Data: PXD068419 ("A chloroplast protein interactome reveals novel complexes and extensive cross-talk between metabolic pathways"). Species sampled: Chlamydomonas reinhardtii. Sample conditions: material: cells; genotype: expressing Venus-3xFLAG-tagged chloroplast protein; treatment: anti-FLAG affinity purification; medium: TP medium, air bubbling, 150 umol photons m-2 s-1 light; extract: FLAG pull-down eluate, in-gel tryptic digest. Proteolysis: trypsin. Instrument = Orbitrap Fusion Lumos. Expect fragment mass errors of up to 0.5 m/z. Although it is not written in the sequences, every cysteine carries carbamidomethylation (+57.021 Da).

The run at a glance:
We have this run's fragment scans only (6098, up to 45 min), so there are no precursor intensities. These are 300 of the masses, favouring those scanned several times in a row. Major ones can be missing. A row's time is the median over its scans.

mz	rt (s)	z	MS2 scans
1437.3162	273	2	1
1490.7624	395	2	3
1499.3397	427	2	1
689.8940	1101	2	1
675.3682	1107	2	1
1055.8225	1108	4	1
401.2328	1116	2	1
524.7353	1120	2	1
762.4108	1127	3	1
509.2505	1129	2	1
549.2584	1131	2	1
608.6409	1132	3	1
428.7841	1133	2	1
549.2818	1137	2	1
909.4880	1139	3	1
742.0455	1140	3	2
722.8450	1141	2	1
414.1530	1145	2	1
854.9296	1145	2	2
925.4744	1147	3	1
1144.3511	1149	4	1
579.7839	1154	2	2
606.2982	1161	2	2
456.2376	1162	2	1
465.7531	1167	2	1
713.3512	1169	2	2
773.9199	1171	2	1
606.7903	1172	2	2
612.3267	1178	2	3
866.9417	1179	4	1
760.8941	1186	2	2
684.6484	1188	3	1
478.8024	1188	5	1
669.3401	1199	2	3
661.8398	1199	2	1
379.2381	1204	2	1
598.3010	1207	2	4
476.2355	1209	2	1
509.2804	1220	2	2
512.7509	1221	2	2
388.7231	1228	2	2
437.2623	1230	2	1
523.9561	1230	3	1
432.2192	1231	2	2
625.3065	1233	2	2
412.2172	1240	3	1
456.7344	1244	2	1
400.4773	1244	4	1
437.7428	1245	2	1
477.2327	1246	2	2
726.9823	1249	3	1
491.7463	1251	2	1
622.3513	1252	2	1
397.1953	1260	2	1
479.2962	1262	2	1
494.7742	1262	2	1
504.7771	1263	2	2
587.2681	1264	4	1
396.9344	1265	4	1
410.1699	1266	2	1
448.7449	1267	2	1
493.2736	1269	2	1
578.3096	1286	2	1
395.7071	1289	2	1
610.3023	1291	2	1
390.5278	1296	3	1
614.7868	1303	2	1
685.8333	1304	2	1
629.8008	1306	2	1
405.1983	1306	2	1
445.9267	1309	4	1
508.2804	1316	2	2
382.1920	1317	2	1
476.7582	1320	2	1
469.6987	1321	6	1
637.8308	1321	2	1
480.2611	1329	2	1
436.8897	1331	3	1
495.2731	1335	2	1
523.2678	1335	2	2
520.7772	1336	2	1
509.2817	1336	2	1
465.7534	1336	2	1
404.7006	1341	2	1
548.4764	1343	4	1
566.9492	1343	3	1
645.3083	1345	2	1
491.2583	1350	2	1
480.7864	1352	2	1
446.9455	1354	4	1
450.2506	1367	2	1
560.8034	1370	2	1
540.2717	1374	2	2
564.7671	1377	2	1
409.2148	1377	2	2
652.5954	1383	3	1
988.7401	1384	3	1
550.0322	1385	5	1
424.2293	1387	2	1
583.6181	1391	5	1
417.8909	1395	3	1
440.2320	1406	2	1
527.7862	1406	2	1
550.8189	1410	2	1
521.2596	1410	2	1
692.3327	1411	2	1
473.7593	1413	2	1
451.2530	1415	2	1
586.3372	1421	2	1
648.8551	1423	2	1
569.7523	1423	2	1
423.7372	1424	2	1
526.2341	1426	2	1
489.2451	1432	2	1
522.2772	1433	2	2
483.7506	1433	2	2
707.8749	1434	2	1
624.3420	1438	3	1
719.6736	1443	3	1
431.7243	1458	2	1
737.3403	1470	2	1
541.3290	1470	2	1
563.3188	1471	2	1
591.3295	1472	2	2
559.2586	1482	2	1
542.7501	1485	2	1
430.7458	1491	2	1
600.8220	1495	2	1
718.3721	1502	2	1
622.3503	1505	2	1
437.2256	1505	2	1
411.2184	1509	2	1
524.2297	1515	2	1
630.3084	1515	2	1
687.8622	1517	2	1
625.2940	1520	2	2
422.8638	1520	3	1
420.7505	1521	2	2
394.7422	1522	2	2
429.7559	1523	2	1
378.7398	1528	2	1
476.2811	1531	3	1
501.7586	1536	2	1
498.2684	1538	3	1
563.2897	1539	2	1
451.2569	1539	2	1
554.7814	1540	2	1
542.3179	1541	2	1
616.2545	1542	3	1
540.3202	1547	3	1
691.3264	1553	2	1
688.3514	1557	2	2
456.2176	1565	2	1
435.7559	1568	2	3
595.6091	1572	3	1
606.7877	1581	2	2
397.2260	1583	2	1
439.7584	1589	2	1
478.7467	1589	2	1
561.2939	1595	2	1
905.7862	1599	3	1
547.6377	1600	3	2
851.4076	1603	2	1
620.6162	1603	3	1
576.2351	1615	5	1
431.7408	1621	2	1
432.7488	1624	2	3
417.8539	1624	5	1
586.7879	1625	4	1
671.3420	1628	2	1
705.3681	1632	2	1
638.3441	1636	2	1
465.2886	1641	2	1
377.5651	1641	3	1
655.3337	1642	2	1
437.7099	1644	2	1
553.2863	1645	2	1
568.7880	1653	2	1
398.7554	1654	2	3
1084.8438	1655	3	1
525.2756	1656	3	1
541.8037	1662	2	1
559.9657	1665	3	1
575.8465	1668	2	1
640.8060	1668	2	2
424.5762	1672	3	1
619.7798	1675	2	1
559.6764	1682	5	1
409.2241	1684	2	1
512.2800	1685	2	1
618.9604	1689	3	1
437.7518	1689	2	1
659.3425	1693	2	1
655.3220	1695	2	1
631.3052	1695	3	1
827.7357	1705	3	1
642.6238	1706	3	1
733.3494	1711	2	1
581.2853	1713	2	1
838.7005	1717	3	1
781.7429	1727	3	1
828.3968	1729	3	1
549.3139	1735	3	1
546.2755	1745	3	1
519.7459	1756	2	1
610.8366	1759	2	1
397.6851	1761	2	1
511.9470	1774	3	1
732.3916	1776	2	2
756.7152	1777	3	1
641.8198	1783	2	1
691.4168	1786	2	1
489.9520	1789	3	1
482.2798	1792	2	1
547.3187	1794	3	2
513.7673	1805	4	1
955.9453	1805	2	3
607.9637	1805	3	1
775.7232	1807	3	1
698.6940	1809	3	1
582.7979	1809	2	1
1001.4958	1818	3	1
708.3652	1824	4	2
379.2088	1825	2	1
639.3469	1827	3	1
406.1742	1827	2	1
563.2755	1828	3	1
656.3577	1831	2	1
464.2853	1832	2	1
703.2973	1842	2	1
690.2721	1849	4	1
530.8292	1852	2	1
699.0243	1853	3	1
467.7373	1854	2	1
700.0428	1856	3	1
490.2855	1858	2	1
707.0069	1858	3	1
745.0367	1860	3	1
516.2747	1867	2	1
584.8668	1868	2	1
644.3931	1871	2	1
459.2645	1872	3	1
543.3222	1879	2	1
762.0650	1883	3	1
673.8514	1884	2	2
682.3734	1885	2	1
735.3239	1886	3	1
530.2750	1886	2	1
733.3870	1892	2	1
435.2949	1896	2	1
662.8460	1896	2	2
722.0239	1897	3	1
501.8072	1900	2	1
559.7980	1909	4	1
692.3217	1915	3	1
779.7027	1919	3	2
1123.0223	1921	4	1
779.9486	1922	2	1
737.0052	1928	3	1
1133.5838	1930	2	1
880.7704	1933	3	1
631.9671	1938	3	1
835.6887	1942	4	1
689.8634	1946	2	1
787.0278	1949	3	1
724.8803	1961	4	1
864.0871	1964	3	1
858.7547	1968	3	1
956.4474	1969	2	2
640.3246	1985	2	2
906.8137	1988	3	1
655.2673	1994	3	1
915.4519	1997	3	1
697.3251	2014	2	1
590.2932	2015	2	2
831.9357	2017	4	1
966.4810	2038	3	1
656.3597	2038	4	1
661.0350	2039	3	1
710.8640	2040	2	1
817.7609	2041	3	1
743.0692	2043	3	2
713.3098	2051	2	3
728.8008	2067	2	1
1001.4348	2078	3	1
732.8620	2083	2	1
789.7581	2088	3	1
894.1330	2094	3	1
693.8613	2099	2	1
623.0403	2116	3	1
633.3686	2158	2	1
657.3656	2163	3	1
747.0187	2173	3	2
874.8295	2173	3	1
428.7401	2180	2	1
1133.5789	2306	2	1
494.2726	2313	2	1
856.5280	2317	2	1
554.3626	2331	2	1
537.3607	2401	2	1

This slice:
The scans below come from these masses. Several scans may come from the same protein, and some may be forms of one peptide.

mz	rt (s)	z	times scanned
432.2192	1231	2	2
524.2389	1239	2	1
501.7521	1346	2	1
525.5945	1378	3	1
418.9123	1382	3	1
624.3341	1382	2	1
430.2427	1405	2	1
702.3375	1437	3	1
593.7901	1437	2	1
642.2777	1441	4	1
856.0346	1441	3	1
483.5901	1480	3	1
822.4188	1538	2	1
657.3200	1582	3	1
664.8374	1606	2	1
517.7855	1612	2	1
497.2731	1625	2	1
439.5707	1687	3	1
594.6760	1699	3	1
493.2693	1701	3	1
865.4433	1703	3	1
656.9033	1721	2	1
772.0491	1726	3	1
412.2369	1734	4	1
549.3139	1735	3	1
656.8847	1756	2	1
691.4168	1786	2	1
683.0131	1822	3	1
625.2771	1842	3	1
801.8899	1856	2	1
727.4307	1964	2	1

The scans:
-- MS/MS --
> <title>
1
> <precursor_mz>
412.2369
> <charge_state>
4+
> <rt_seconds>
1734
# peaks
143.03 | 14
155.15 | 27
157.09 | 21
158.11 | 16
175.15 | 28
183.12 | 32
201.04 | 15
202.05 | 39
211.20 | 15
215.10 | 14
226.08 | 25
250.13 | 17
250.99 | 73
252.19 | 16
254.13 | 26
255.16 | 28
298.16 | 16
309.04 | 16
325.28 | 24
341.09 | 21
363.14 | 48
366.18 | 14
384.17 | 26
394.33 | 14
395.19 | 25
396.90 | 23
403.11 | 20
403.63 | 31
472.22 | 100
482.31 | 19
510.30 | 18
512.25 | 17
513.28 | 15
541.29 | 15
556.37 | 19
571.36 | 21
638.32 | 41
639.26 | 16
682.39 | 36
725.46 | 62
Peak labels: 175.15 (y1 +R) | 638.32 (y5) | 512.25 (y9^2) | 298.16 (b3 +LAI) | 395.19 (b4-H2O) | 157.09 (a2 or y1-H2O) | 384.17 (b8^2 or y6^2) | 510.30 (y4 or b5) | 639.26 (y5+i)
Peptide call: LAIDPLSGLKKGYDR (confidence 0.99)

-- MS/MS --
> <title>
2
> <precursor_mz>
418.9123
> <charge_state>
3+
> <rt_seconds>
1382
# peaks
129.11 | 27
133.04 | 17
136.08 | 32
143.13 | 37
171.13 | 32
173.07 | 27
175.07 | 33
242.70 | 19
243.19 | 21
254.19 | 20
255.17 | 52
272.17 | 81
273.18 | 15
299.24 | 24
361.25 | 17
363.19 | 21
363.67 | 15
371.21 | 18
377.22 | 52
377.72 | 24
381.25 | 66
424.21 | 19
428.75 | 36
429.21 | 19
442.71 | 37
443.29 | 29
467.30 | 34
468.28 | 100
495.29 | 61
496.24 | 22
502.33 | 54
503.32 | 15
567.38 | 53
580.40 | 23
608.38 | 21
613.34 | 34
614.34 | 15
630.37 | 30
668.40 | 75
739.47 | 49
Peak labels: 175.07 (y1 +R) | 272.17 (y2 +P) | 371.21 (y3 +V) | 502.33 (y4 +M) | 630.37 (y5 +Q) | 377.22 (b7^2) | 442.71 (b8^2 +M) | 254.19 (y2-H2O) | 424.21 (b4-NH3) | 129.11 (a1) | 503.32 (y4+i)
Peptide call: RRAGAIQMVPR (confidence 0.99)

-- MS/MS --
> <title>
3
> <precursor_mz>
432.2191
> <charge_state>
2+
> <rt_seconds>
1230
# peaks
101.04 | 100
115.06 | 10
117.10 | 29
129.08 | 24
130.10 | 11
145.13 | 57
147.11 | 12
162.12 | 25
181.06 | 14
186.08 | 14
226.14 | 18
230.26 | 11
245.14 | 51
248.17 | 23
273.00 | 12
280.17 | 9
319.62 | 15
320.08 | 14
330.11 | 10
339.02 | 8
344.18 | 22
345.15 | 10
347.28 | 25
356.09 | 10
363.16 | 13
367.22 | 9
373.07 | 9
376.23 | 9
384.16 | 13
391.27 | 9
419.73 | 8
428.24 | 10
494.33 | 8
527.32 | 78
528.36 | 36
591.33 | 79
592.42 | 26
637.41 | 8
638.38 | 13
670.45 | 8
Peak labels: 147.11 (y1 +K) | 248.17 (y2 +T) | 347.28 (y3 +V) | 494.33 (y4 +M[Oxidation]) | 591.33 (y5 +P) | 145.13 (b2 +SG) | 273.00 (b3 +Q) | 129.08 (y1-H2O) | 117.10 (a2) | 245.14 (a3) | 592.42 (y5+i)
Peptide call: SGQPM[Oxidation]VTK (confidence 0.99)

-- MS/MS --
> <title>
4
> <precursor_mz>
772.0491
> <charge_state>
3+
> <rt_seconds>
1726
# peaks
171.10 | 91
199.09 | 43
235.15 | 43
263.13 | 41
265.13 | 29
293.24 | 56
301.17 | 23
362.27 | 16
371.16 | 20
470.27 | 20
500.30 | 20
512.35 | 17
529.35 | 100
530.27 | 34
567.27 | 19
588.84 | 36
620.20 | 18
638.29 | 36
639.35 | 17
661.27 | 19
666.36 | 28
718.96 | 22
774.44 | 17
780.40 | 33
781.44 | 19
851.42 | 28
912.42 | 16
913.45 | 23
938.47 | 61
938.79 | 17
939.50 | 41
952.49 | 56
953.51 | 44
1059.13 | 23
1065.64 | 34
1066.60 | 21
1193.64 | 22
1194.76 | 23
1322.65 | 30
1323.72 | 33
Peak labels: 529.35 (y5) | 265.13 (y5^2) | 666.36 (y6 +H) | 780.40 (y7 +N) | 851.42 (y8 +A) | 952.49 (y9 +T) | 1065.64 (y10 +L) | 1193.64 (y11 +Q) | 1322.65 (y12 +E) | 912.42 (y17^2) | 199.09 (b2 +VV) | 362.27 (b3 +Y) | 512.35 (y5-NH3) | 171.10 (a2) | 530.27 (y5+i) | 781.44 (y7+i) | 1066.60 (y10+i)
Peptide call: VVYESGDELEQLTANHPVASR (confidence 0.99)

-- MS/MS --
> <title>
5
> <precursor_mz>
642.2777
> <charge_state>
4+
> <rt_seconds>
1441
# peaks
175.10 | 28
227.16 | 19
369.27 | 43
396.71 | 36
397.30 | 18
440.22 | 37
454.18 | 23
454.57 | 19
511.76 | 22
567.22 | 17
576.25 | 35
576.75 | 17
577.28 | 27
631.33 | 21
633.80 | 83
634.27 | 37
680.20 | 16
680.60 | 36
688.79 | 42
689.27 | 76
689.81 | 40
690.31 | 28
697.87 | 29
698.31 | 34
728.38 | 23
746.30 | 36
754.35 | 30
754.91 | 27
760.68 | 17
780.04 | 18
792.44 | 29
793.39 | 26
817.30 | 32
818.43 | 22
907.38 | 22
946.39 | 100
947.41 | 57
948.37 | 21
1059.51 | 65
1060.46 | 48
Peak labels: 175.10 (y1 +R) | 369.27 (y3 +GH) | 440.22 (y4 +A) | 577.28 (y5 +H) | 792.44 (y8 +GGT) | 396.71 (y8^2) | 907.38 (y9 +D) | 454.18 (y9^2) | 511.76 (y10^2 +D) | 576.25 (y11^2 +E) | 633.80 (y12^2 +D) | 697.87 (y13^2 +Q) | 754.35 (y14^2 +L) | 631.33 (b5) | 746.30 (b6 +D) | 817.30 (b7 +A) | 946.39 (b8 +E) | 1059.51 (b9 +L) | 567.22 (y11-H2O^2) | 728.38 (b6-H2O) | 947.41 (b8+i) | 1060.46 (b9+i)
Peptide call: KEEDEDAELLQDEDDGGTHAGHR (confidence 0.99)

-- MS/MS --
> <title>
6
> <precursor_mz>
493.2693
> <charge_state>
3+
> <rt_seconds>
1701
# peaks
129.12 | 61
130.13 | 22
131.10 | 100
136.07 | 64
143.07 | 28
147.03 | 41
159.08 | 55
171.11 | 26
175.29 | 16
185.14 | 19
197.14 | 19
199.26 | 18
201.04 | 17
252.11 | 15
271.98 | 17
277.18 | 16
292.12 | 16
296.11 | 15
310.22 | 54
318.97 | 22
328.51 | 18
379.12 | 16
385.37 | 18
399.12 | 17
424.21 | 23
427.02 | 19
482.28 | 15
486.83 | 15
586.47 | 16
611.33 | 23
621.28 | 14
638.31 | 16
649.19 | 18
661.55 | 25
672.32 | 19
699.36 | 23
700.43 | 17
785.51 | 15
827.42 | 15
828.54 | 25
Peak labels: 147.03 (y1 +K) | 310.22 (y2 +Y) | 586.47 (y4 +YI) | 699.36 (y5 +L) | 827.42 (y6 +K) | 611.33 (y9^2 +ETY) | 159.08 (b2 +SA) | 129.12 (y1-H2O) | 292.12 (y2-H2O) | 131.10 (a2) | 136.07 (Y immonium)
Peptide call: SAVETYKLYIYK (confidence 0.99)

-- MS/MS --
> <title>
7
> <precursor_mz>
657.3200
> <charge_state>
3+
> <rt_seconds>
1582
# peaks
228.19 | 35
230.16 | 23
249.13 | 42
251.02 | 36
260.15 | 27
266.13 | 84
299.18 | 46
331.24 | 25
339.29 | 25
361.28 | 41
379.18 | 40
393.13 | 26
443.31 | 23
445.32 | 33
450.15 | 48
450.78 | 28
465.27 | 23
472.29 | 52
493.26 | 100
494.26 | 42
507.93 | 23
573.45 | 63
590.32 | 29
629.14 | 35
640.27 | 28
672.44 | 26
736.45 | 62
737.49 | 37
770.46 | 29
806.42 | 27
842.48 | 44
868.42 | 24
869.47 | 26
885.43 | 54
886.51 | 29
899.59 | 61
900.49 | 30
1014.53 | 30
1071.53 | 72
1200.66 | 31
Peak labels: 260.15 (y2 +LK) | 331.24 (y3 +A) | 445.32 (y4 +N) | 573.45 (y5 +K) | 736.45 (y6 +Y) | 899.59 (y7 +Y) | 1014.53 (y8 +D) | 507.93 (y8^2) | 1200.66 (y10 +DA) | 266.13 (b2 +HQ) | 379.18 (b3 +L) | 493.26 (b4 +N) | 770.46 (b6 +YN) | 885.43 (b7 +D) | 443.31 (b7^2) | 1071.53 (b9 +AD) | 249.13 (b2-NH3) | 361.28 (b3-H2O) | 868.42 (b7-NH3) | 465.27 (a4) | 494.26 (b4+i) | 737.49 (y6+i) | 886.51 (b7+i) | 900.49 (y7+i)
Peptide call: HQLNYNDADYYKNALK (confidence 0.99)

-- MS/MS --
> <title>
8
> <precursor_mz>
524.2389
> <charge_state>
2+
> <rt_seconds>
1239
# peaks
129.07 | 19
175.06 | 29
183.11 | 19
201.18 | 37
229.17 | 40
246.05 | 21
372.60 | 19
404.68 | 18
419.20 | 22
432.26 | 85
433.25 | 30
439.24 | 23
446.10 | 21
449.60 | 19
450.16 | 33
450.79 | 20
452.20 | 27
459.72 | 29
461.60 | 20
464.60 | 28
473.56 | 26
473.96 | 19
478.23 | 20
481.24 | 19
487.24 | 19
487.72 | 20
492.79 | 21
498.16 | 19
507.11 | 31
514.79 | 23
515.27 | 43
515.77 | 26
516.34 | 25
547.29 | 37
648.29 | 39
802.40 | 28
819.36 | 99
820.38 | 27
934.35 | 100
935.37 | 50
Peak labels: 175.06 (y1 +R) | 246.05 (y2 +A) | 432.26 (y4 +GE) | 547.29 (y5 +D) | 648.29 (y6 +T) | 819.36 (y8 +GN) | 934.35 (y9 +D) | 229.17 (b2 +ID) | 201.18 (a2) | 802.40 (b8 or y8-NH3) | 515.27 (precursor-H2O^2) | 433.25 (y4+i) | 820.38 (y8+i) | 935.37 (y9+i)
Peptide call: IDGNTDGEAR (confidence 0.99)

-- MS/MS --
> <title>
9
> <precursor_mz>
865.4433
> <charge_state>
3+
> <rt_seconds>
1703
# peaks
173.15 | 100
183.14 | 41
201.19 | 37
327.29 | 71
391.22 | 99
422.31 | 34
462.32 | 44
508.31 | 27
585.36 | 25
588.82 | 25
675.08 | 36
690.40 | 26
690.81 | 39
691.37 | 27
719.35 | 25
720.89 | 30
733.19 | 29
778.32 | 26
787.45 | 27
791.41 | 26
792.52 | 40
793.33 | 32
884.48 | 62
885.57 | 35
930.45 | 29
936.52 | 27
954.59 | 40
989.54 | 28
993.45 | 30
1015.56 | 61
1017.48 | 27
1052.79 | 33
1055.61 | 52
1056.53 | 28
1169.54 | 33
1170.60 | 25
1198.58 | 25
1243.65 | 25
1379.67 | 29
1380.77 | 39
Peak labels: 391.22 (y3 +PFK) | 462.32 (y4 +A) | 791.41 (y7 +SNK) | 954.59 (y8 +Y) | 1055.61 (y9 +T) | 1169.54 (y10 +N) | 585.36 (y10^2) | 1379.67 (y12 +PL) | 690.81 (y12^2) | 733.19 (y19^3) | 201.19 (b2 +TV) | 936.52 (y8-H2O) | 183.14 (b2-H2O) | 1198.58 (b11-NH3) | 173.15 (a2) | 1056.53 (y9+i) | 1170.60 (y10+i)
Peptide call: TVPTKLEEGEMPLNTYSNKAPFK (confidence 0.90)

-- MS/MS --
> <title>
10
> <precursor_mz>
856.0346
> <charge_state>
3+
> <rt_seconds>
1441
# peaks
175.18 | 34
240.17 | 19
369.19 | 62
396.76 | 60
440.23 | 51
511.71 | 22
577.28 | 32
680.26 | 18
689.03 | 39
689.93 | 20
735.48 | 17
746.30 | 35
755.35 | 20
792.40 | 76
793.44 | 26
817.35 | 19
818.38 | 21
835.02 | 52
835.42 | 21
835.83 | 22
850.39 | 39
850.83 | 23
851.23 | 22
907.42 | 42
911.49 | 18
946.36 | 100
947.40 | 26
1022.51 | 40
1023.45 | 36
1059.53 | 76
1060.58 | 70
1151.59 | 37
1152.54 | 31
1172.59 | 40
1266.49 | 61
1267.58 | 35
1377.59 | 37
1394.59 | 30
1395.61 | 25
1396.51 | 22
Same neutral mass as scan 5, at another charge and at about the same time. The peaks in common include scan 5's y1, y3, y4, y5, y8, y8^2, y9 and y10^2.
Peak labels: 175.18 (y1 +R) | 369.19 (y3 +GH) | 440.23 (y4 +A) | 577.28 (y5 +H) | 735.48 (y7 +GT) | 792.40 (y8 +G) | 396.76 (y8^2) | 907.42 (y9 +D) | 1022.51 (y10 +D) | 511.71 (y10^2) | 1151.59 (y11 +E) | 1266.49 (y12 +D) | 1394.59 (y13 +Q) | 746.30 (b6) | 817.35 (b7 +A) | 946.36 (b8 +E) | 1059.53 (b9 +L) | 1172.59 (b10 +L) | 240.17 (b2-H2O) | 689.03 (y19^3 or y13-H2O^2) | 850.39 (precursor-H2O^3) | 793.44 (y8+i) | 947.40 (b8+i) | 1152.54 (y11+i) | 1267.58 (y12+i) | 1395.61 (y13+i)
Peptide call: KEEDEDAELLQDEDDGGTHAGHR (confidence 0.99)

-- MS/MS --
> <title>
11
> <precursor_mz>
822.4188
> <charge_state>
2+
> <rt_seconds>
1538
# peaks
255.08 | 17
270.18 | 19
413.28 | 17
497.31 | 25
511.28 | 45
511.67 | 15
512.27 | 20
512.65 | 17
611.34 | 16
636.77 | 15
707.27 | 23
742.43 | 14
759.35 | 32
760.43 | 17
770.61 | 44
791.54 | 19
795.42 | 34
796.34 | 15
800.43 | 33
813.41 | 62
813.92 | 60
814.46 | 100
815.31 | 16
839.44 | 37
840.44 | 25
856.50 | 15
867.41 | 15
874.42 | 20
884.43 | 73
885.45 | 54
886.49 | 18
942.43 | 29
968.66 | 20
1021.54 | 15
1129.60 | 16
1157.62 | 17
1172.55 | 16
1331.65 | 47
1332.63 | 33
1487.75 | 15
Peak labels: 770.61 (y8) | 885.45 (y9 +D) | 1172.55 (y12 +TAD) | 636.77 (y13^2 +V) | 1487.75 (y15 +SE) | 759.35 (b7) | 874.42 (b8 +D) | 1129.60 (b11 +AAL) | 255.08 (y2-NH3) | 497.31 (y5-H2O) | 611.34 (y6-NH3) | 867.41 (y9-H2O) | 742.43 (b7-NH3) | 856.50 (b8-H2O) | 813.41 (precursor-H2O^2) | 760.43 (b7+i) | 886.49 (y9+i)
Peptide call: RSEVTADDAALVSGPR (confidence 0.90)

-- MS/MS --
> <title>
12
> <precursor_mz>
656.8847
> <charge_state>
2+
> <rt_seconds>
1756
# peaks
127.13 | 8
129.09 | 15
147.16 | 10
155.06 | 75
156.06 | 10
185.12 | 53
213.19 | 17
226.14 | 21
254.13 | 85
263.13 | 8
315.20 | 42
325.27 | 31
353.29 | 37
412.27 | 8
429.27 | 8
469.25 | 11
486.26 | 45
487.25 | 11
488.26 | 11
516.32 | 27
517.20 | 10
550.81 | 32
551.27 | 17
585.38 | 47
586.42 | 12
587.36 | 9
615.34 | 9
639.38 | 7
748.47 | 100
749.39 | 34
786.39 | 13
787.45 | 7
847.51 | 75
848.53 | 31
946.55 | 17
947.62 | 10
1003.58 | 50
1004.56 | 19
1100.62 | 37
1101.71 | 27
Peak labels: 147.16 (y1 +K) | 315.20 (y3 +PA) | 429.27 (y4 +N) | 486.26 (y5 +G) | 585.38 (y6 +V) | 748.47 (y7 +Y) | 847.51 (y8 +V) | 946.55 (y9 +V) | 1003.58 (y10 +G) | 1100.62 (y11 +P) | 550.81 (y11^2) | 213.19 (b2 +VI) | 129.09 (y1-H2O) | 412.27 (y4-NH3) | 469.25 (y5-NH3) | 185.12 (a2) | 487.25 (y5+i) | 586.42 (y6+i) | 749.39 (y7+i) | 848.53 (y8+i) | 947.62 (y9+i) | 1004.56 (y10+i) | 1101.71 (y11+i)
Peptide call: VIPGVVYVGNPAK (confidence 0.99)

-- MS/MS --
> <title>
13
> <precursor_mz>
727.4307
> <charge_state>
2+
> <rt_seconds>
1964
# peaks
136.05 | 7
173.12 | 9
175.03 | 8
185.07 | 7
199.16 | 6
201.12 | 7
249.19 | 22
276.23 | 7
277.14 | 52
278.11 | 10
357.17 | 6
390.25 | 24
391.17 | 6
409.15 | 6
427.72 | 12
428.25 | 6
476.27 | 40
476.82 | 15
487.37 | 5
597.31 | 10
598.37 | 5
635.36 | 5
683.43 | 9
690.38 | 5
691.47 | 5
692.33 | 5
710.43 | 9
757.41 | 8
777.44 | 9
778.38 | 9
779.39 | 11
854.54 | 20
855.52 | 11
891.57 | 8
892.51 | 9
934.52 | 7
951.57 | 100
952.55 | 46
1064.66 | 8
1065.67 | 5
Peak labels: 175.03 (y1 +R) | 487.37 (y5) | 757.41 (y8 +AAQ) | 854.54 (y9 +P) | 427.72 (y9^2) | 951.57 (y10 +P) | 476.27 (y10^2) | 1064.66 (y11 +L) | 277.14 (b2 +LY) | 390.25 (b3 +L) | 597.31 (y6-H2O) | 934.52 (y10-NH3) | 249.19 (a2) | 136.05 (Y immonium) | 391.17 (b3+i) | 855.52 (y9+i) | 952.55 (y10+i) | 1065.67 (y11+i)
Peptide call: LYLLPPAAQGLAAR (confidence 0.99)

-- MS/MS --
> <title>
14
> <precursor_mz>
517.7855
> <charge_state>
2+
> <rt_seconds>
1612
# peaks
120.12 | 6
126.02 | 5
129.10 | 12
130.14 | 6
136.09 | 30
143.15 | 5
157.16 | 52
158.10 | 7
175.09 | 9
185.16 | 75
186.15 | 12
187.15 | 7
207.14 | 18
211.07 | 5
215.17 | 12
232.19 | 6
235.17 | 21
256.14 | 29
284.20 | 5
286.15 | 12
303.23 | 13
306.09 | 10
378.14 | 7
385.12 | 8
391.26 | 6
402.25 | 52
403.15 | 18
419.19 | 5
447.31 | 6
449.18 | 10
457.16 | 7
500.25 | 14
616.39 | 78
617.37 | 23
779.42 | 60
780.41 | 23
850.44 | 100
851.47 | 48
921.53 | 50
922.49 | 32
Peak labels: 175.09 (y1 +R) | 232.19 (y2 +G) | 303.23 (y3 +A) | 402.25 (y4 +V) | 616.39 (y6 +VD) | 779.42 (y7 +Y) | 850.44 (y8 +A) | 921.53 (y9 +A) | 185.16 (b2 +IA) | 256.14 (b3 +A) | 419.19 (b4 +Y) | 215.17 (y2-NH3) | 286.15 (y3-NH3) | 157.16 (a2) | 391.26 (a4) | 500.25 (y5-NH3 or b5-H2O) | 136.09 (Y immonium) | 403.15 (y4+i) | 617.37 (y6+i) | 780.41 (y7+i) | 851.47 (y8+i) | 922.49 (y9+i)
Peptide call: IAAYVDVAGR (confidence 0.99)

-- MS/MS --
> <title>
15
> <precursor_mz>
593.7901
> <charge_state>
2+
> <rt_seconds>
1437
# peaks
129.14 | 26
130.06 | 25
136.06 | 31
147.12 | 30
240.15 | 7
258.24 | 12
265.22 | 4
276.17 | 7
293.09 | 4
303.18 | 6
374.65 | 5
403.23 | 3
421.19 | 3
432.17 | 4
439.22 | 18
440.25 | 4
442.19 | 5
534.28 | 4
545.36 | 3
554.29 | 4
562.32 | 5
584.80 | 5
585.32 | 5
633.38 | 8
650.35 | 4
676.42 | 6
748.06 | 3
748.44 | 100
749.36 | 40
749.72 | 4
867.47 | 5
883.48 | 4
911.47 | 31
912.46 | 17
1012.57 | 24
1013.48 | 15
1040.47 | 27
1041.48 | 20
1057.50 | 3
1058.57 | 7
Peak labels: 147.12 (y1 +K) | 276.17 (y2 +E) | 439.22 (y3 +Y) | 554.29 (y4 +D) | 867.47 (y7 +ELA) | 562.32 (b4) | 633.38 (b5 +A) | 748.44 (b6 +D) | 911.47 (b7 +Y) | 1040.47 (b8 +E) | 129.14 (y1-H2O) | 258.24 (y2-H2O) | 303.18 (b2-NH3) | 432.17 (b3-NH3) | 545.36 (b4-NH3) | 534.28 (a4) | 883.48 (a7) | 1012.57 (a8) | 584.80 (precursor-H2O^2) | 440.25 (y3+i) | 749.36 (b6+i) | 912.46 (b7+i) | 1041.48 (b8+i)
Peptide call: YRELADYEK (confidence 0.99)

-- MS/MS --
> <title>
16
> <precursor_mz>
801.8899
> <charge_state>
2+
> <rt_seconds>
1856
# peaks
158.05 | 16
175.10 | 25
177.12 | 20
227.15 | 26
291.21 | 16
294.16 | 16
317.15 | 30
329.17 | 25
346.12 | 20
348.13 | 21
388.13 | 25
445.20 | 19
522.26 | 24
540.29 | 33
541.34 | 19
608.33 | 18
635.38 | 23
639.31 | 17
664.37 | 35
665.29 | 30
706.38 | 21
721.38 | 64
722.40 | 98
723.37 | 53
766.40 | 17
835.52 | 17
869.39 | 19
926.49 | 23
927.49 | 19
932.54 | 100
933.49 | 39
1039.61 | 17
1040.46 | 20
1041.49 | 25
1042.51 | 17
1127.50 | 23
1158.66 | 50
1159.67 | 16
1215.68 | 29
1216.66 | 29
Peak labels: 294.16 (y2 +FK) | 522.26 (y4 +EV) | 635.38 (y5 +L) | 706.38 (y6 +A) | 835.52 (y7 +E) | 932.54 (y8 +P) | 1158.66 (y10 +PE) | 1215.68 (y11 +G) | 608.33 (y11^2) | 317.15 (b3 +SDN) | 388.13 (b4 +A) | 445.20 (b5 +G) | 175.10 (a2) | 869.39 (a9) | 933.49 (y8+i) | 1159.67 (y10+i)
Peptide call: SDNAGPEPEALEVFK (confidence 0.99)

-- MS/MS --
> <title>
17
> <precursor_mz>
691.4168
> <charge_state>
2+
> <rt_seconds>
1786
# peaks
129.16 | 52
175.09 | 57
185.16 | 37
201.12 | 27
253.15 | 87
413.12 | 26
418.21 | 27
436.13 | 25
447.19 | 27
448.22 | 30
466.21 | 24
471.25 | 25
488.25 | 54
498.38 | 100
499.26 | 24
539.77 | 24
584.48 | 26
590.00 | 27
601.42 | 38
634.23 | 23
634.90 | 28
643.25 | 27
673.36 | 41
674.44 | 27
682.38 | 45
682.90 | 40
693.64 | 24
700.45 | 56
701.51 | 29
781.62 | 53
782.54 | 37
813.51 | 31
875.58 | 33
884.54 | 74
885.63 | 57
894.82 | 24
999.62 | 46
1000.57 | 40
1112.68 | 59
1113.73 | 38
Peak labels: 175.09 (y1 +R) | 488.25 (y4 +QQG) | 601.42 (y5 +I) | 700.45 (y6 +V) | 813.51 (y7 +L) | 884.54 (y8 +A) | 999.62 (y9 +D) | 1112.68 (y10 +L) | 634.90 (y11^2 +R) | 498.38 (b4) | 781.62 (b7 +ALV) | 471.25 (y4-NH3) | 253.15 (b2-NH3) | 499.26 (b4+i) | 701.51 (y6+i) | 1113.73 (y10+i)
Peptide call: LRLDALVIQQGR (confidence 0.99)

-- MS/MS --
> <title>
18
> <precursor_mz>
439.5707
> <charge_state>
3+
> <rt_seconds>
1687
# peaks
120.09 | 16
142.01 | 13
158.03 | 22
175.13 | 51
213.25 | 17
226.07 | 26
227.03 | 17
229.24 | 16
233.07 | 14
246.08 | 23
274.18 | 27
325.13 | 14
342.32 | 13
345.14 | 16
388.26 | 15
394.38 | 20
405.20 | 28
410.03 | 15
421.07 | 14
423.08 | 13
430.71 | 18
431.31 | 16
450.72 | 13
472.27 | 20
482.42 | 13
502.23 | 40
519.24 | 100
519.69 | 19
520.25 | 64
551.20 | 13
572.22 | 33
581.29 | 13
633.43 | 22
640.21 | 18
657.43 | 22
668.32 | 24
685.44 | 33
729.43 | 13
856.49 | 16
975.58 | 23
Peak labels: 175.13 (y1 +R) | 274.18 (y2 +V) | 405.20 (y3 +M) | 519.24 (y4 +N) | 430.71 (y7^2 +DLI) | 975.58 (y8 +D) | 342.32 (b3 +VNK) | 229.24 (b4^2 +D) | 572.22 (b5 +D) | 685.44 (b6 +L) | 502.23 (y4-NH3) | 325.13 (b3-NH3) | 668.32 (b6-NH3)
Peptide call: VNKDDLINMVR (confidence 0.95)

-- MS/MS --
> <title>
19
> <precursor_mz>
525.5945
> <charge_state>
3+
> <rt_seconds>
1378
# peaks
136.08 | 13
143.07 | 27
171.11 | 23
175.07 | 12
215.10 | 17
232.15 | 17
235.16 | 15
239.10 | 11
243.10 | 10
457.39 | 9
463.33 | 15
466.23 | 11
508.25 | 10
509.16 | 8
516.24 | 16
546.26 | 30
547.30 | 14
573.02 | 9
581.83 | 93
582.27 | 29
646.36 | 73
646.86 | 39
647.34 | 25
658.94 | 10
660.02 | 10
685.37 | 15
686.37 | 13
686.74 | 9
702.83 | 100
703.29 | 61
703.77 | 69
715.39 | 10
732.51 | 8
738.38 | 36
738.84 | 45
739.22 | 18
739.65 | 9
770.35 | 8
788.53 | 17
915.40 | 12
Peak labels: 175.07 (y1 +R) | 232.15 (y2 +G) | 546.26 (y9^2) | 581.83 (y10^2 +A) | 646.36 (y11^2 +E) | 702.83 (y12^2 +L) | 738.84 (y13^2 +A) | 171.11 (b2 +VA) | 215.10 (y2-NH3) | 685.37 (y6-NH3) | 143.07 (a2) | 457.39 (y8-H2O^2 or y4-H2O) | 466.23 (y8^2 or b5-H2O)
Peptide call: VALEACTQARNEGR (confidence 0.99)

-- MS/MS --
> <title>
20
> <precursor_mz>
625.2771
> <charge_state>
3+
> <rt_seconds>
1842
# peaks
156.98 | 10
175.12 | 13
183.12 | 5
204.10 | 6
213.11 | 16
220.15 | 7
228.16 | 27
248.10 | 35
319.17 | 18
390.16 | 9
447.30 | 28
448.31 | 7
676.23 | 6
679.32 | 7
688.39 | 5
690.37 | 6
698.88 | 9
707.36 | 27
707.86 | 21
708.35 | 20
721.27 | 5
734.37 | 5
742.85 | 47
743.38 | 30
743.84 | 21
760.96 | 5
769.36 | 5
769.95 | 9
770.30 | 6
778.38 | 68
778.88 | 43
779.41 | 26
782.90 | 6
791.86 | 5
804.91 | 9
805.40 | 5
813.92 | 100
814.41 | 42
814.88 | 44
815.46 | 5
Peak labels: 175.12 (y1 +R) | 319.17 (y3 +GS) | 390.16 (y4 +A) | 707.36 (b16^2) | 742.85 (b17^2 +A) | 778.38 (b18^2 +A) | 228.16 (b3-H2O) | 769.36 (b18-H2O^2)
Peptide call: GTSGGMSTGAGMLSM[Oxidation]AAAGSR (confidence 0.60); else GTSGGM[Oxidation]STGAGMLSMAAAGSR (confidence 0.20); else GTSGGMSTGAGM[Oxidation]LSMAAAGSR (confidence 0.10)
Too few site-determining ions to place the modification firmly.

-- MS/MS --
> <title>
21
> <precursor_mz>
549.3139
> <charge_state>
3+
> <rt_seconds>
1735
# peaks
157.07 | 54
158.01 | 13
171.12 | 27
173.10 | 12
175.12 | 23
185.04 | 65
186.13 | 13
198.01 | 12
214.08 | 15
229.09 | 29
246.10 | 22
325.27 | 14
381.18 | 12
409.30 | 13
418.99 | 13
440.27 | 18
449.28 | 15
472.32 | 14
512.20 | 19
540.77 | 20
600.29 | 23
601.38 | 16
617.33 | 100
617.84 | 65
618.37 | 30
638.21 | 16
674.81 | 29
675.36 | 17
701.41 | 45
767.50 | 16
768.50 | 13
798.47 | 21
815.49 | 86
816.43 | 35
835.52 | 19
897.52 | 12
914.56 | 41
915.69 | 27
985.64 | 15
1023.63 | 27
The same neutral mass as scan 1, at another charge and at about the same time. Recurring here: that scan's y1, y5 and y9^2.
Peak labels: 175.12 (y1 +R) | 638.21 (y5) | 440.27 (y7^2 +LK) | 1023.63 (y9 +SG) | 512.20 (y9^2) | 617.33 (y11^2 +PL) | 674.81 (y12^2 +D) | 185.04 (b2 +LA) | 157.07 (a2 or y1-H2O)
Peptide call: LAIDPLSGLKKGYDR (confidence 0.99)

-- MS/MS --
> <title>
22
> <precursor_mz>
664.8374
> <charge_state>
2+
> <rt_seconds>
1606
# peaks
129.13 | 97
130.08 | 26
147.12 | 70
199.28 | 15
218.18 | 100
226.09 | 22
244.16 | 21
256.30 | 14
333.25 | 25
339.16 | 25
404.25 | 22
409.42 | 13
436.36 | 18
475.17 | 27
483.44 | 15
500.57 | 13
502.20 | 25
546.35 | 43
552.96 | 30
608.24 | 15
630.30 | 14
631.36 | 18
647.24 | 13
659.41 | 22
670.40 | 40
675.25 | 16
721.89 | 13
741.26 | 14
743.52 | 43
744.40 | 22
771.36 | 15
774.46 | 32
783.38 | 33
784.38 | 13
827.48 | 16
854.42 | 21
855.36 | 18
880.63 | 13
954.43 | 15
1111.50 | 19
Peak labels: 147.12 (y1 +K) | 218.18 (y2 +A) | 333.25 (y3 +D) | 404.25 (y4 +A) | 475.17 (y5 +A) | 546.35 (y6 +A) | 659.41 (y7 +L) | 774.46 (y8 +D) | 552.96 (y11^2 +SDK) | 670.40 (b6) | 783.38 (b7 +L) | 854.42 (b8 +A) | 1111.50 (b11 +AAD) | 129.13 (y1-H2O) | 784.38 (b7+i)
Peptide call: [Gln->pyro-Glu]-QLSDKDLAAADAK (confidence 0.99)

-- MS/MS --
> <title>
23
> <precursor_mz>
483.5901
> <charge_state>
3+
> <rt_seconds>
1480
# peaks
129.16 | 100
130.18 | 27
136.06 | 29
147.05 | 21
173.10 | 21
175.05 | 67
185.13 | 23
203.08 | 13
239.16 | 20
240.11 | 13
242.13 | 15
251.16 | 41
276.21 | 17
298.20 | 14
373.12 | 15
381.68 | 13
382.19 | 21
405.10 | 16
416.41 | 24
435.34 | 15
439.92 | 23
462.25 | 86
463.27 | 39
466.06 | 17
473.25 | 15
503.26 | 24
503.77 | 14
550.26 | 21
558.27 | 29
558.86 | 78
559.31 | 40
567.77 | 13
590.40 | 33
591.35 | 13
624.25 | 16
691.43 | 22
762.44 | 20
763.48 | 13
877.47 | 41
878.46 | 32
Peak labels: 276.21 (y2 +TR) | 462.25 (y3 +W) | 590.40 (y4 +K) | 691.43 (y5 +T) | 762.44 (y6 +A) | 382.19 (y6^2) | 877.47 (y7 +D) | 503.26 (y8^2 +K) | 567.77 (y9^2 +Q) | 624.25 (y10^2 +I) | 203.08 (b2 +DS) | 185.13 (b2-H2O) | 298.20 (b3-H2O) | 175.05 (y1 or a2) | 591.35 (y4+i) | 763.48 (y6+i)
Peptide call: DSIQKDATKWTR (confidence 0.99)

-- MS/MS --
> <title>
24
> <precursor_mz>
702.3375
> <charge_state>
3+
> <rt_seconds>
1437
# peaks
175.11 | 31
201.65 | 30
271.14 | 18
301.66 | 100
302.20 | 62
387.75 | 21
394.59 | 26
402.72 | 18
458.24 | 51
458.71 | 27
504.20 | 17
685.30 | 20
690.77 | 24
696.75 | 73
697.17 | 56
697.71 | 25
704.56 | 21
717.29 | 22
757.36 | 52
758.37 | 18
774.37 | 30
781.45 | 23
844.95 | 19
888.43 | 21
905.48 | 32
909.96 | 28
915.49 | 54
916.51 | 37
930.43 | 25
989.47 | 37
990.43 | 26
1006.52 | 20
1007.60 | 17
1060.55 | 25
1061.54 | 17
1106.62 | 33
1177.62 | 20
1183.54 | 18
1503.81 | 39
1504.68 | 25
Peak labels: 175.11 (y1 +R) | 201.65 (y3^2 +RA) | 301.66 (y5^2 +AE) | 774.37 (y7 +GD) | 387.75 (y7^2) | 905.48 (y8 +M) | 1006.52 (y9 +T) | 504.20 (y9^2) | 844.95 (y15^2) | 394.59 (b6^2) | 915.49 (b7 +Q) | 458.24 (b7^2) | 1503.81 (b13) | 930.43 (b16^2 +AER) | 757.36 (y7-NH3) | 888.43 (y8-NH3) | 1060.55 (y10-NH3) | 271.14 (b2-NH3) | 717.29 (y6 or y13^2) | 696.75 (precursor-H2O^3) | 758.37 (y7-NH3+i) | 916.51 (b7+i) | 1061.54 (y10-NH3+i) | 1504.68 (b13+i)
Peptide call: MREQQNQLATMGDAERAR (confidence 0.99)

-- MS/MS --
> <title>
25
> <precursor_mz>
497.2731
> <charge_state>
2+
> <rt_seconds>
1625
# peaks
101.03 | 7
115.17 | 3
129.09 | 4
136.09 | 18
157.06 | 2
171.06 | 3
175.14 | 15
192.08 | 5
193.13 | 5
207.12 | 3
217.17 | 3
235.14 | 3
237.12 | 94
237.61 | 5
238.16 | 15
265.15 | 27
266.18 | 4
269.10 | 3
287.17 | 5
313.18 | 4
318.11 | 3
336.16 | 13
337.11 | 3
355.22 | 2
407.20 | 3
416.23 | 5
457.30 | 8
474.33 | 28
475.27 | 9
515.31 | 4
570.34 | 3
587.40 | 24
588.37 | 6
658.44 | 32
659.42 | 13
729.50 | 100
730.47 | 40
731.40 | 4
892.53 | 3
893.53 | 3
Peak labels: 175.14 (y1 +R) | 474.33 (y4 +GLE) | 237.61 (y4^2) | 587.40 (y5 +I) | 658.44 (y6 +A) | 729.50 (y7 +A) | 892.53 (y8 +Y) | 265.15 (b2 +TY) | 336.16 (b3 +A) | 407.20 (b4 +A) | 157.06 (y1-H2O) | 287.17 (y2-NH3) | 457.30 (y4-NH3) | 570.34 (y5-NH3) | 318.11 (b3-H2O) | 237.12 (a2) | 136.09 (Y immonium) | 475.27 (y4+i) | 588.37 (y5+i) | 659.42 (y6+i) | 730.47 (y7+i)
Peptide call: TYAAIGLER (confidence 0.99)

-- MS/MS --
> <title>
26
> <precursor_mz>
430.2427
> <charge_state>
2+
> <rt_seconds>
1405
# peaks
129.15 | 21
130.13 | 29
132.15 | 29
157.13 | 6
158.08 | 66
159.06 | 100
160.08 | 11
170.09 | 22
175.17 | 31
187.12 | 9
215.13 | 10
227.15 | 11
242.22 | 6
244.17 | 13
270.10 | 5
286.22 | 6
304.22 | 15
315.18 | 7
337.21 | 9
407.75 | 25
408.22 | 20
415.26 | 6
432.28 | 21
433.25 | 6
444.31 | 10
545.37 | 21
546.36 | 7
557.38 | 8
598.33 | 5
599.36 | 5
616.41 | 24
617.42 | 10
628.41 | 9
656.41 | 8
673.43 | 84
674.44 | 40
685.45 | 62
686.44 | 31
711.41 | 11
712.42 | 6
Peak labels: 175.17 (y1 +R) | 545.37 (y4 +EIK) | 616.41 (y5 +A) | 673.43 (y6 +G) | 337.21 (y6^2) | 244.17 (b2 +WG) | 315.18 (b3 +A) | 444.31 (b4 +E) | 557.38 (b5 +I) | 685.45 (b6 +K) | 157.13 (y1-H2O) | 158.08 (y1-NH3) | 286.22 (y2-NH3) | 598.33 (y5-H2O) | 599.36 (y5-NH3) | 656.41 (y6-NH3) | 227.15 (b2-NH3) | 546.36 (y4+i) | 617.42 (y5+i) | 674.44 (y6+i) | 686.44 (b6+i)
Peptide call: WGAEIKR (confidence 0.99)

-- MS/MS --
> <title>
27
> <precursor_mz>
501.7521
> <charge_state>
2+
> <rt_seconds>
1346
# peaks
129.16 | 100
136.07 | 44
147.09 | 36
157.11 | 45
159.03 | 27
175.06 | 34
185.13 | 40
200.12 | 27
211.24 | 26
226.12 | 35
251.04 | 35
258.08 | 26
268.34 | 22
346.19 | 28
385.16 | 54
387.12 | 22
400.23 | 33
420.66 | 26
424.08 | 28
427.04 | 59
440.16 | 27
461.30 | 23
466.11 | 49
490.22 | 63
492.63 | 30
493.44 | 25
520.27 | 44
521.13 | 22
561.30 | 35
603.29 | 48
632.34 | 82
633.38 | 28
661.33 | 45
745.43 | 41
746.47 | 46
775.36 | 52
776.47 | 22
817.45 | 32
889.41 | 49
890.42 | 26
Peak labels: nothing assigned
Peptide call: no confident match

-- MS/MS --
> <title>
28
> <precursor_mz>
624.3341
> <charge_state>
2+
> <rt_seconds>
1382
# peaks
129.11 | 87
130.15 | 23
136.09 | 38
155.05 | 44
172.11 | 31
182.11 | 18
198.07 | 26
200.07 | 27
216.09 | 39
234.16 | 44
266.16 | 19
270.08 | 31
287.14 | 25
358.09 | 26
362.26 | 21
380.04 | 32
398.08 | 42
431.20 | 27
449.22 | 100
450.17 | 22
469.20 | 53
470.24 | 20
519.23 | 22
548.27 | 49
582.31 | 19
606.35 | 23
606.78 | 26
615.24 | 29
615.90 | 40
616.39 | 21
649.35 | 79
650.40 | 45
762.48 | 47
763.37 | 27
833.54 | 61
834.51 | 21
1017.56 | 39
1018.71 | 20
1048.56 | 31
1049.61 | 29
Peak labels: 234.16 (y2 +SK) | 362.26 (y3 +Q) | 449.22 (y4 +S) | 548.27 (y5 +V) | 649.35 (y6 +T) | 762.48 (y7 +L) | 833.54 (y8 +A) | 1048.56 (y10 +SQ) | 200.07 (b2 +QA) | 287.14 (b3 +S) | 129.11 (y1-H2O) | 431.20 (y4-H2O) | 182.11 (b2-H2O) | 270.08 (b3-NH3) | 398.08 (b4-NH3) | 469.20 (b5-NH3) | 582.31 (b6-NH3) | 172.11 (a2) | 615.24 (precursor-H2O^2) | 450.17 (y4+i) | 470.24 (b5-NH3+i) | 763.37 (y7+i) | 834.51 (y8+i)
Peptide call: QASQALTVSQSK (confidence 0.99)

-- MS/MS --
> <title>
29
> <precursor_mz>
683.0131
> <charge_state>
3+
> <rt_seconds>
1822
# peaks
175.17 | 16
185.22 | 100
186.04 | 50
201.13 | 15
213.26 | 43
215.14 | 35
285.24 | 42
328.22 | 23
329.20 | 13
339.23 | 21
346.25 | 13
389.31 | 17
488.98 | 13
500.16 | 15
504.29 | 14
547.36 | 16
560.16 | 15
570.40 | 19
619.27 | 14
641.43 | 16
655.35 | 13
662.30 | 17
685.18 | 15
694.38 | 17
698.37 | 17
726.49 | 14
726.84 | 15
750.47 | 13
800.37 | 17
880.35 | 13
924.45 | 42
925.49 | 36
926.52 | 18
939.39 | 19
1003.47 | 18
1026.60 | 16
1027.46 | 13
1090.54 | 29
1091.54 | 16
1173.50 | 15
Peak labels: 175.17 (y1 +R) | 389.31 (y3 +TL) | 504.29 (y4 +D) | 641.43 (y5 +H) | 1003.47 (y9) | 1090.54 (y10 +S) | 619.27 (y11^2 +F) | 726.49 (y13^2 +DV) | 213.26 (b2 +LV) | 694.38 (b7-NH3) | 1026.60 (b10-H2O) | 185.22 (a2) | 880.35 (b17^2 or y16-H2O^2) | 1027.46 (b10-H2O+i) | 1091.54 (y10+i)
Peptide call: LVGQVVDVFSGM[Oxidation]GTHDTLR (confidence 0.98)

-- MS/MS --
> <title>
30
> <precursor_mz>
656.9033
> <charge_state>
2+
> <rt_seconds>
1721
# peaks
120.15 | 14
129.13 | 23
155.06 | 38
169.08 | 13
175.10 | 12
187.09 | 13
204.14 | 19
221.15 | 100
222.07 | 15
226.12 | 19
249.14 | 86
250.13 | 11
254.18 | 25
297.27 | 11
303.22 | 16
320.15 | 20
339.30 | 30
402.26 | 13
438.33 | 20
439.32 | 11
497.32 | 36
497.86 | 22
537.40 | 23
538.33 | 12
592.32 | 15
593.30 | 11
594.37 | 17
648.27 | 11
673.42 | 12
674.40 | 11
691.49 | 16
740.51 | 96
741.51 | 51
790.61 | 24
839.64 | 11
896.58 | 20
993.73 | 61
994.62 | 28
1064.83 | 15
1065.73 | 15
Peak labels: 204.14 (y2 +GK) | 303.22 (y3 +V) | 402.26 (y4 +V) | 740.51 (y7 +PLK) | 839.64 (y8 +V) | 896.58 (y9 +G) | 993.73 (y10 +P) | 497.32 (y10^2) | 1064.83 (y11 +A) | 249.14 (b2 +TF) | 320.15 (b3 +A) | 129.13 (y1-H2O) | 187.09 (y2-NH3) | 221.15 (a2) | 120.15 (F immonium) | 741.51 (y7+i) | 994.62 (y10+i)
Peptide call: TFAPGVPLKVVGK (confidence 0.99)

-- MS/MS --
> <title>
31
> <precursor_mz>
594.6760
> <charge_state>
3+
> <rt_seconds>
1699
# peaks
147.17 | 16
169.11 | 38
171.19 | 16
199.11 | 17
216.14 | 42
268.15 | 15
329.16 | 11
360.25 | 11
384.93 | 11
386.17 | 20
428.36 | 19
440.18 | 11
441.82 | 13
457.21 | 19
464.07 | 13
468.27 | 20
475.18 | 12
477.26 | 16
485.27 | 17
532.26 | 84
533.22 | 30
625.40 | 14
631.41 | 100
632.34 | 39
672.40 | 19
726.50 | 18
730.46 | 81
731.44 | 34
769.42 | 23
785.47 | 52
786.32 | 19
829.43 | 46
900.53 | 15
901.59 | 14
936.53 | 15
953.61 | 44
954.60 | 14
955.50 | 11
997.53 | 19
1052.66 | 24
Peak labels: 147.17 (y1 +K) | 360.25 (y3 +NV) | 475.18 (y4 +D) | 532.26 (y5 +G) | 631.41 (y6 +V) | 730.46 (y7 +V) | 829.43 (y8 +V) | 900.53 (y9 +A) | 997.53 (y10 +P) | 485.27 (y14^3) | 216.14 (b2 +SQ) | 329.16 (b3 +L) | 457.21 (b4 +K) | 672.40 (b6 +TN) | 785.47 (b7 +L) | 953.61 (b9 +PA) | 477.26 (b9^2) | 1052.66 (b10 +V) | 769.42 (b15^2) | 199.11 (b2-NH3) | 936.53 (b9-NH3) | 468.27 (b9-H2O^2) | 441.82 (b8^2 or y9-H2O^2) | 533.22 (y5+i) | 632.34 (y6+i) | 731.44 (y7+i) | 786.32 (b7+i) | 954.60 (b9+i)
Peptide call: SQLKTNLPAVVVGDNVK (confidence 0.99)

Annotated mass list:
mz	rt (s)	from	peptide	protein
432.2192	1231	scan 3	SGQPM[Oxidation]VTK	rps7
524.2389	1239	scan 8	IDGNTDGEAR	Chromatin-remodelling complex ATPase ISWI2 (Q4JLR9)
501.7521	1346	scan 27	not assigned	-
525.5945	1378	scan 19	VALEACTQARNEGR	rbcL
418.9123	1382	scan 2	RRAGAIQMVPR	rps7
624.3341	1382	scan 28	QASQALTVSQSK	LciC
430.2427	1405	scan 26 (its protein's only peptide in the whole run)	WGAEIKR	ODA4 (rests on one peptide)
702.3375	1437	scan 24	MREQQNQLATMGDAERAR	Chromatin-remodelling complex ATPase ISWI2 (Q4JLR9)
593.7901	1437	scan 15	YRELADYEK	Chromatin-remodelling complex ATPase ISWI2 (Q4JLR9)
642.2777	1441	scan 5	KEEDEDAELLQDEDDGGTHAGHR	Chromatin-remodelling complex ATPase ISWI2 (Q4JLR9)
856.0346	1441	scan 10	KEEDEDAELLQDEDDGGTHAGHR	Chromatin-remodelling complex ATPase ISWI2 (Q4JLR9)
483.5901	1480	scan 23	DSIQKDATKWTR	Adenosylhomocysteinase (A8IXE0)
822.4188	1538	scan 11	RSEVTADDAALVSGPR	DEK-C domain-containing protein (A8JH97)
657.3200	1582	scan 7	HQLNYNDADYYKNALK	Chromatin-remodelling complex ATPase ISWI2 (Q4JLR9)
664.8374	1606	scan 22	[Gln->pyro-Glu]-QLSDKDLAAADAK	DEK-C domain-containing protein (A8JH97)
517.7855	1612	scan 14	IAAYVDVAGR	Uncharacterized protein (A0A2K3DQK6)
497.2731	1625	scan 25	TYAAIGLER	Choice-of-anchor I domain-containing protein (A8JGF3)
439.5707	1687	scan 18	VNKDDLINMVR	Chromatin-remodelling complex ATPase ISWI2 (Q4JLR9)
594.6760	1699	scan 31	SQLKTNLPAVVVGDNVK	Uncharacterized protein (A8IW44)
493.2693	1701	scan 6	SAVETYKLYIYK	Histone H2B.3 (P54346) (or a close relative)
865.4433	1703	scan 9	TVPTKLEEGEMPLNTYSNKAPFK	PETH
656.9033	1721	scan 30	TFAPGVPLKVVGK	Aconitate hydratase, mitochondrial (A0A2K3E7I5)
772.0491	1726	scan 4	VVYESGDELEQLTANHPVASR	Choice-of-anchor I domain-containing protein (A8JGF3)
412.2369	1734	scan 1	LAIDPLSGLKKGYDR	Choice-of-anchor I domain-containing protein (A8JGF3)
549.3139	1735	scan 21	LAIDPLSGLKKGYDR	Choice-of-anchor I domain-containing protein (A8JGF3)
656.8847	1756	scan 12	VIPGVVYVGNPAK	Uncharacterized protein (A0A2K3DQK6)
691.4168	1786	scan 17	LRLDALVIQQGR	Chromatin-remodelling complex ATPase ISWI2 (Q4JLR9)
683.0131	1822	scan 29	LVGQVVDVFSGM[Oxidation]GTHDTLR	RimM N-terminal domain-containing protein (A0A2K3DYE1)
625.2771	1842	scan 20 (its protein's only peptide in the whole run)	GTSGGMSTGAGMLSM[Oxidation]AAAGSR (site uncertain)	Cyclic nucleotide-binding domain-containing protein (A0A2K3D5Z6) (rests on one peptide)
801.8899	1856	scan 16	SDNAGPEPEALEVFK	Choice-of-anchor I domain-containing protein (A8JGF3)
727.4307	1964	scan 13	LYLLPPAAQGLAAR	RimM N-terminal domain-containing protein (A0A2K3DYE1)

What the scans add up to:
- Scans 1, 4, 16, 21 and 25: 4 peptides of Choice-of-anchor I domain-containing protein (CHLRE_08g359300v5, A8JGF3). These scans cover residues 409-423, 454-474, 489-503 and 508-516 of its 594 residues.
- Scans 2 and 3: 2 peptides of Small ribosomal subunit protein uS7c (rps7, P48267). These scans cover residues 79-89 and 113-120 of its 168 residues.
- Scans 5, 7, 8, 10, 15, 17, 18 and 24: 7 peptides of Chromatin-remodelling complex ATPase ISWI2 (CHLRE_12g508150v5, Q4JLR9). These scans cover residues 86-103, 140-162, 524-533, 620-631, 640-650, 739-754 and 895-903 of its 1086 residues.
- Scans 11 and 22: 2 peptides of DEK-C domain-containing protein (CHLRE_12g513150v5, A8JH97). These scans cover residues 35-50 and 186-198 of its 484 residues.
- Scans 12 and 14: 2 peptides of Uncharacterized protein (CHLRE_06g296100v5, A0A2K3DQK6). These scans cover residues 332-341 and 446-458 of its 529 residues.
- Scans 13 and 29: 2 peptides of RimM N-terminal domain-containing protein (CHLRE_03g191950v5, A0A2K3DYE1). These scans cover residues 141-154 and 237-255 of its 406 residues.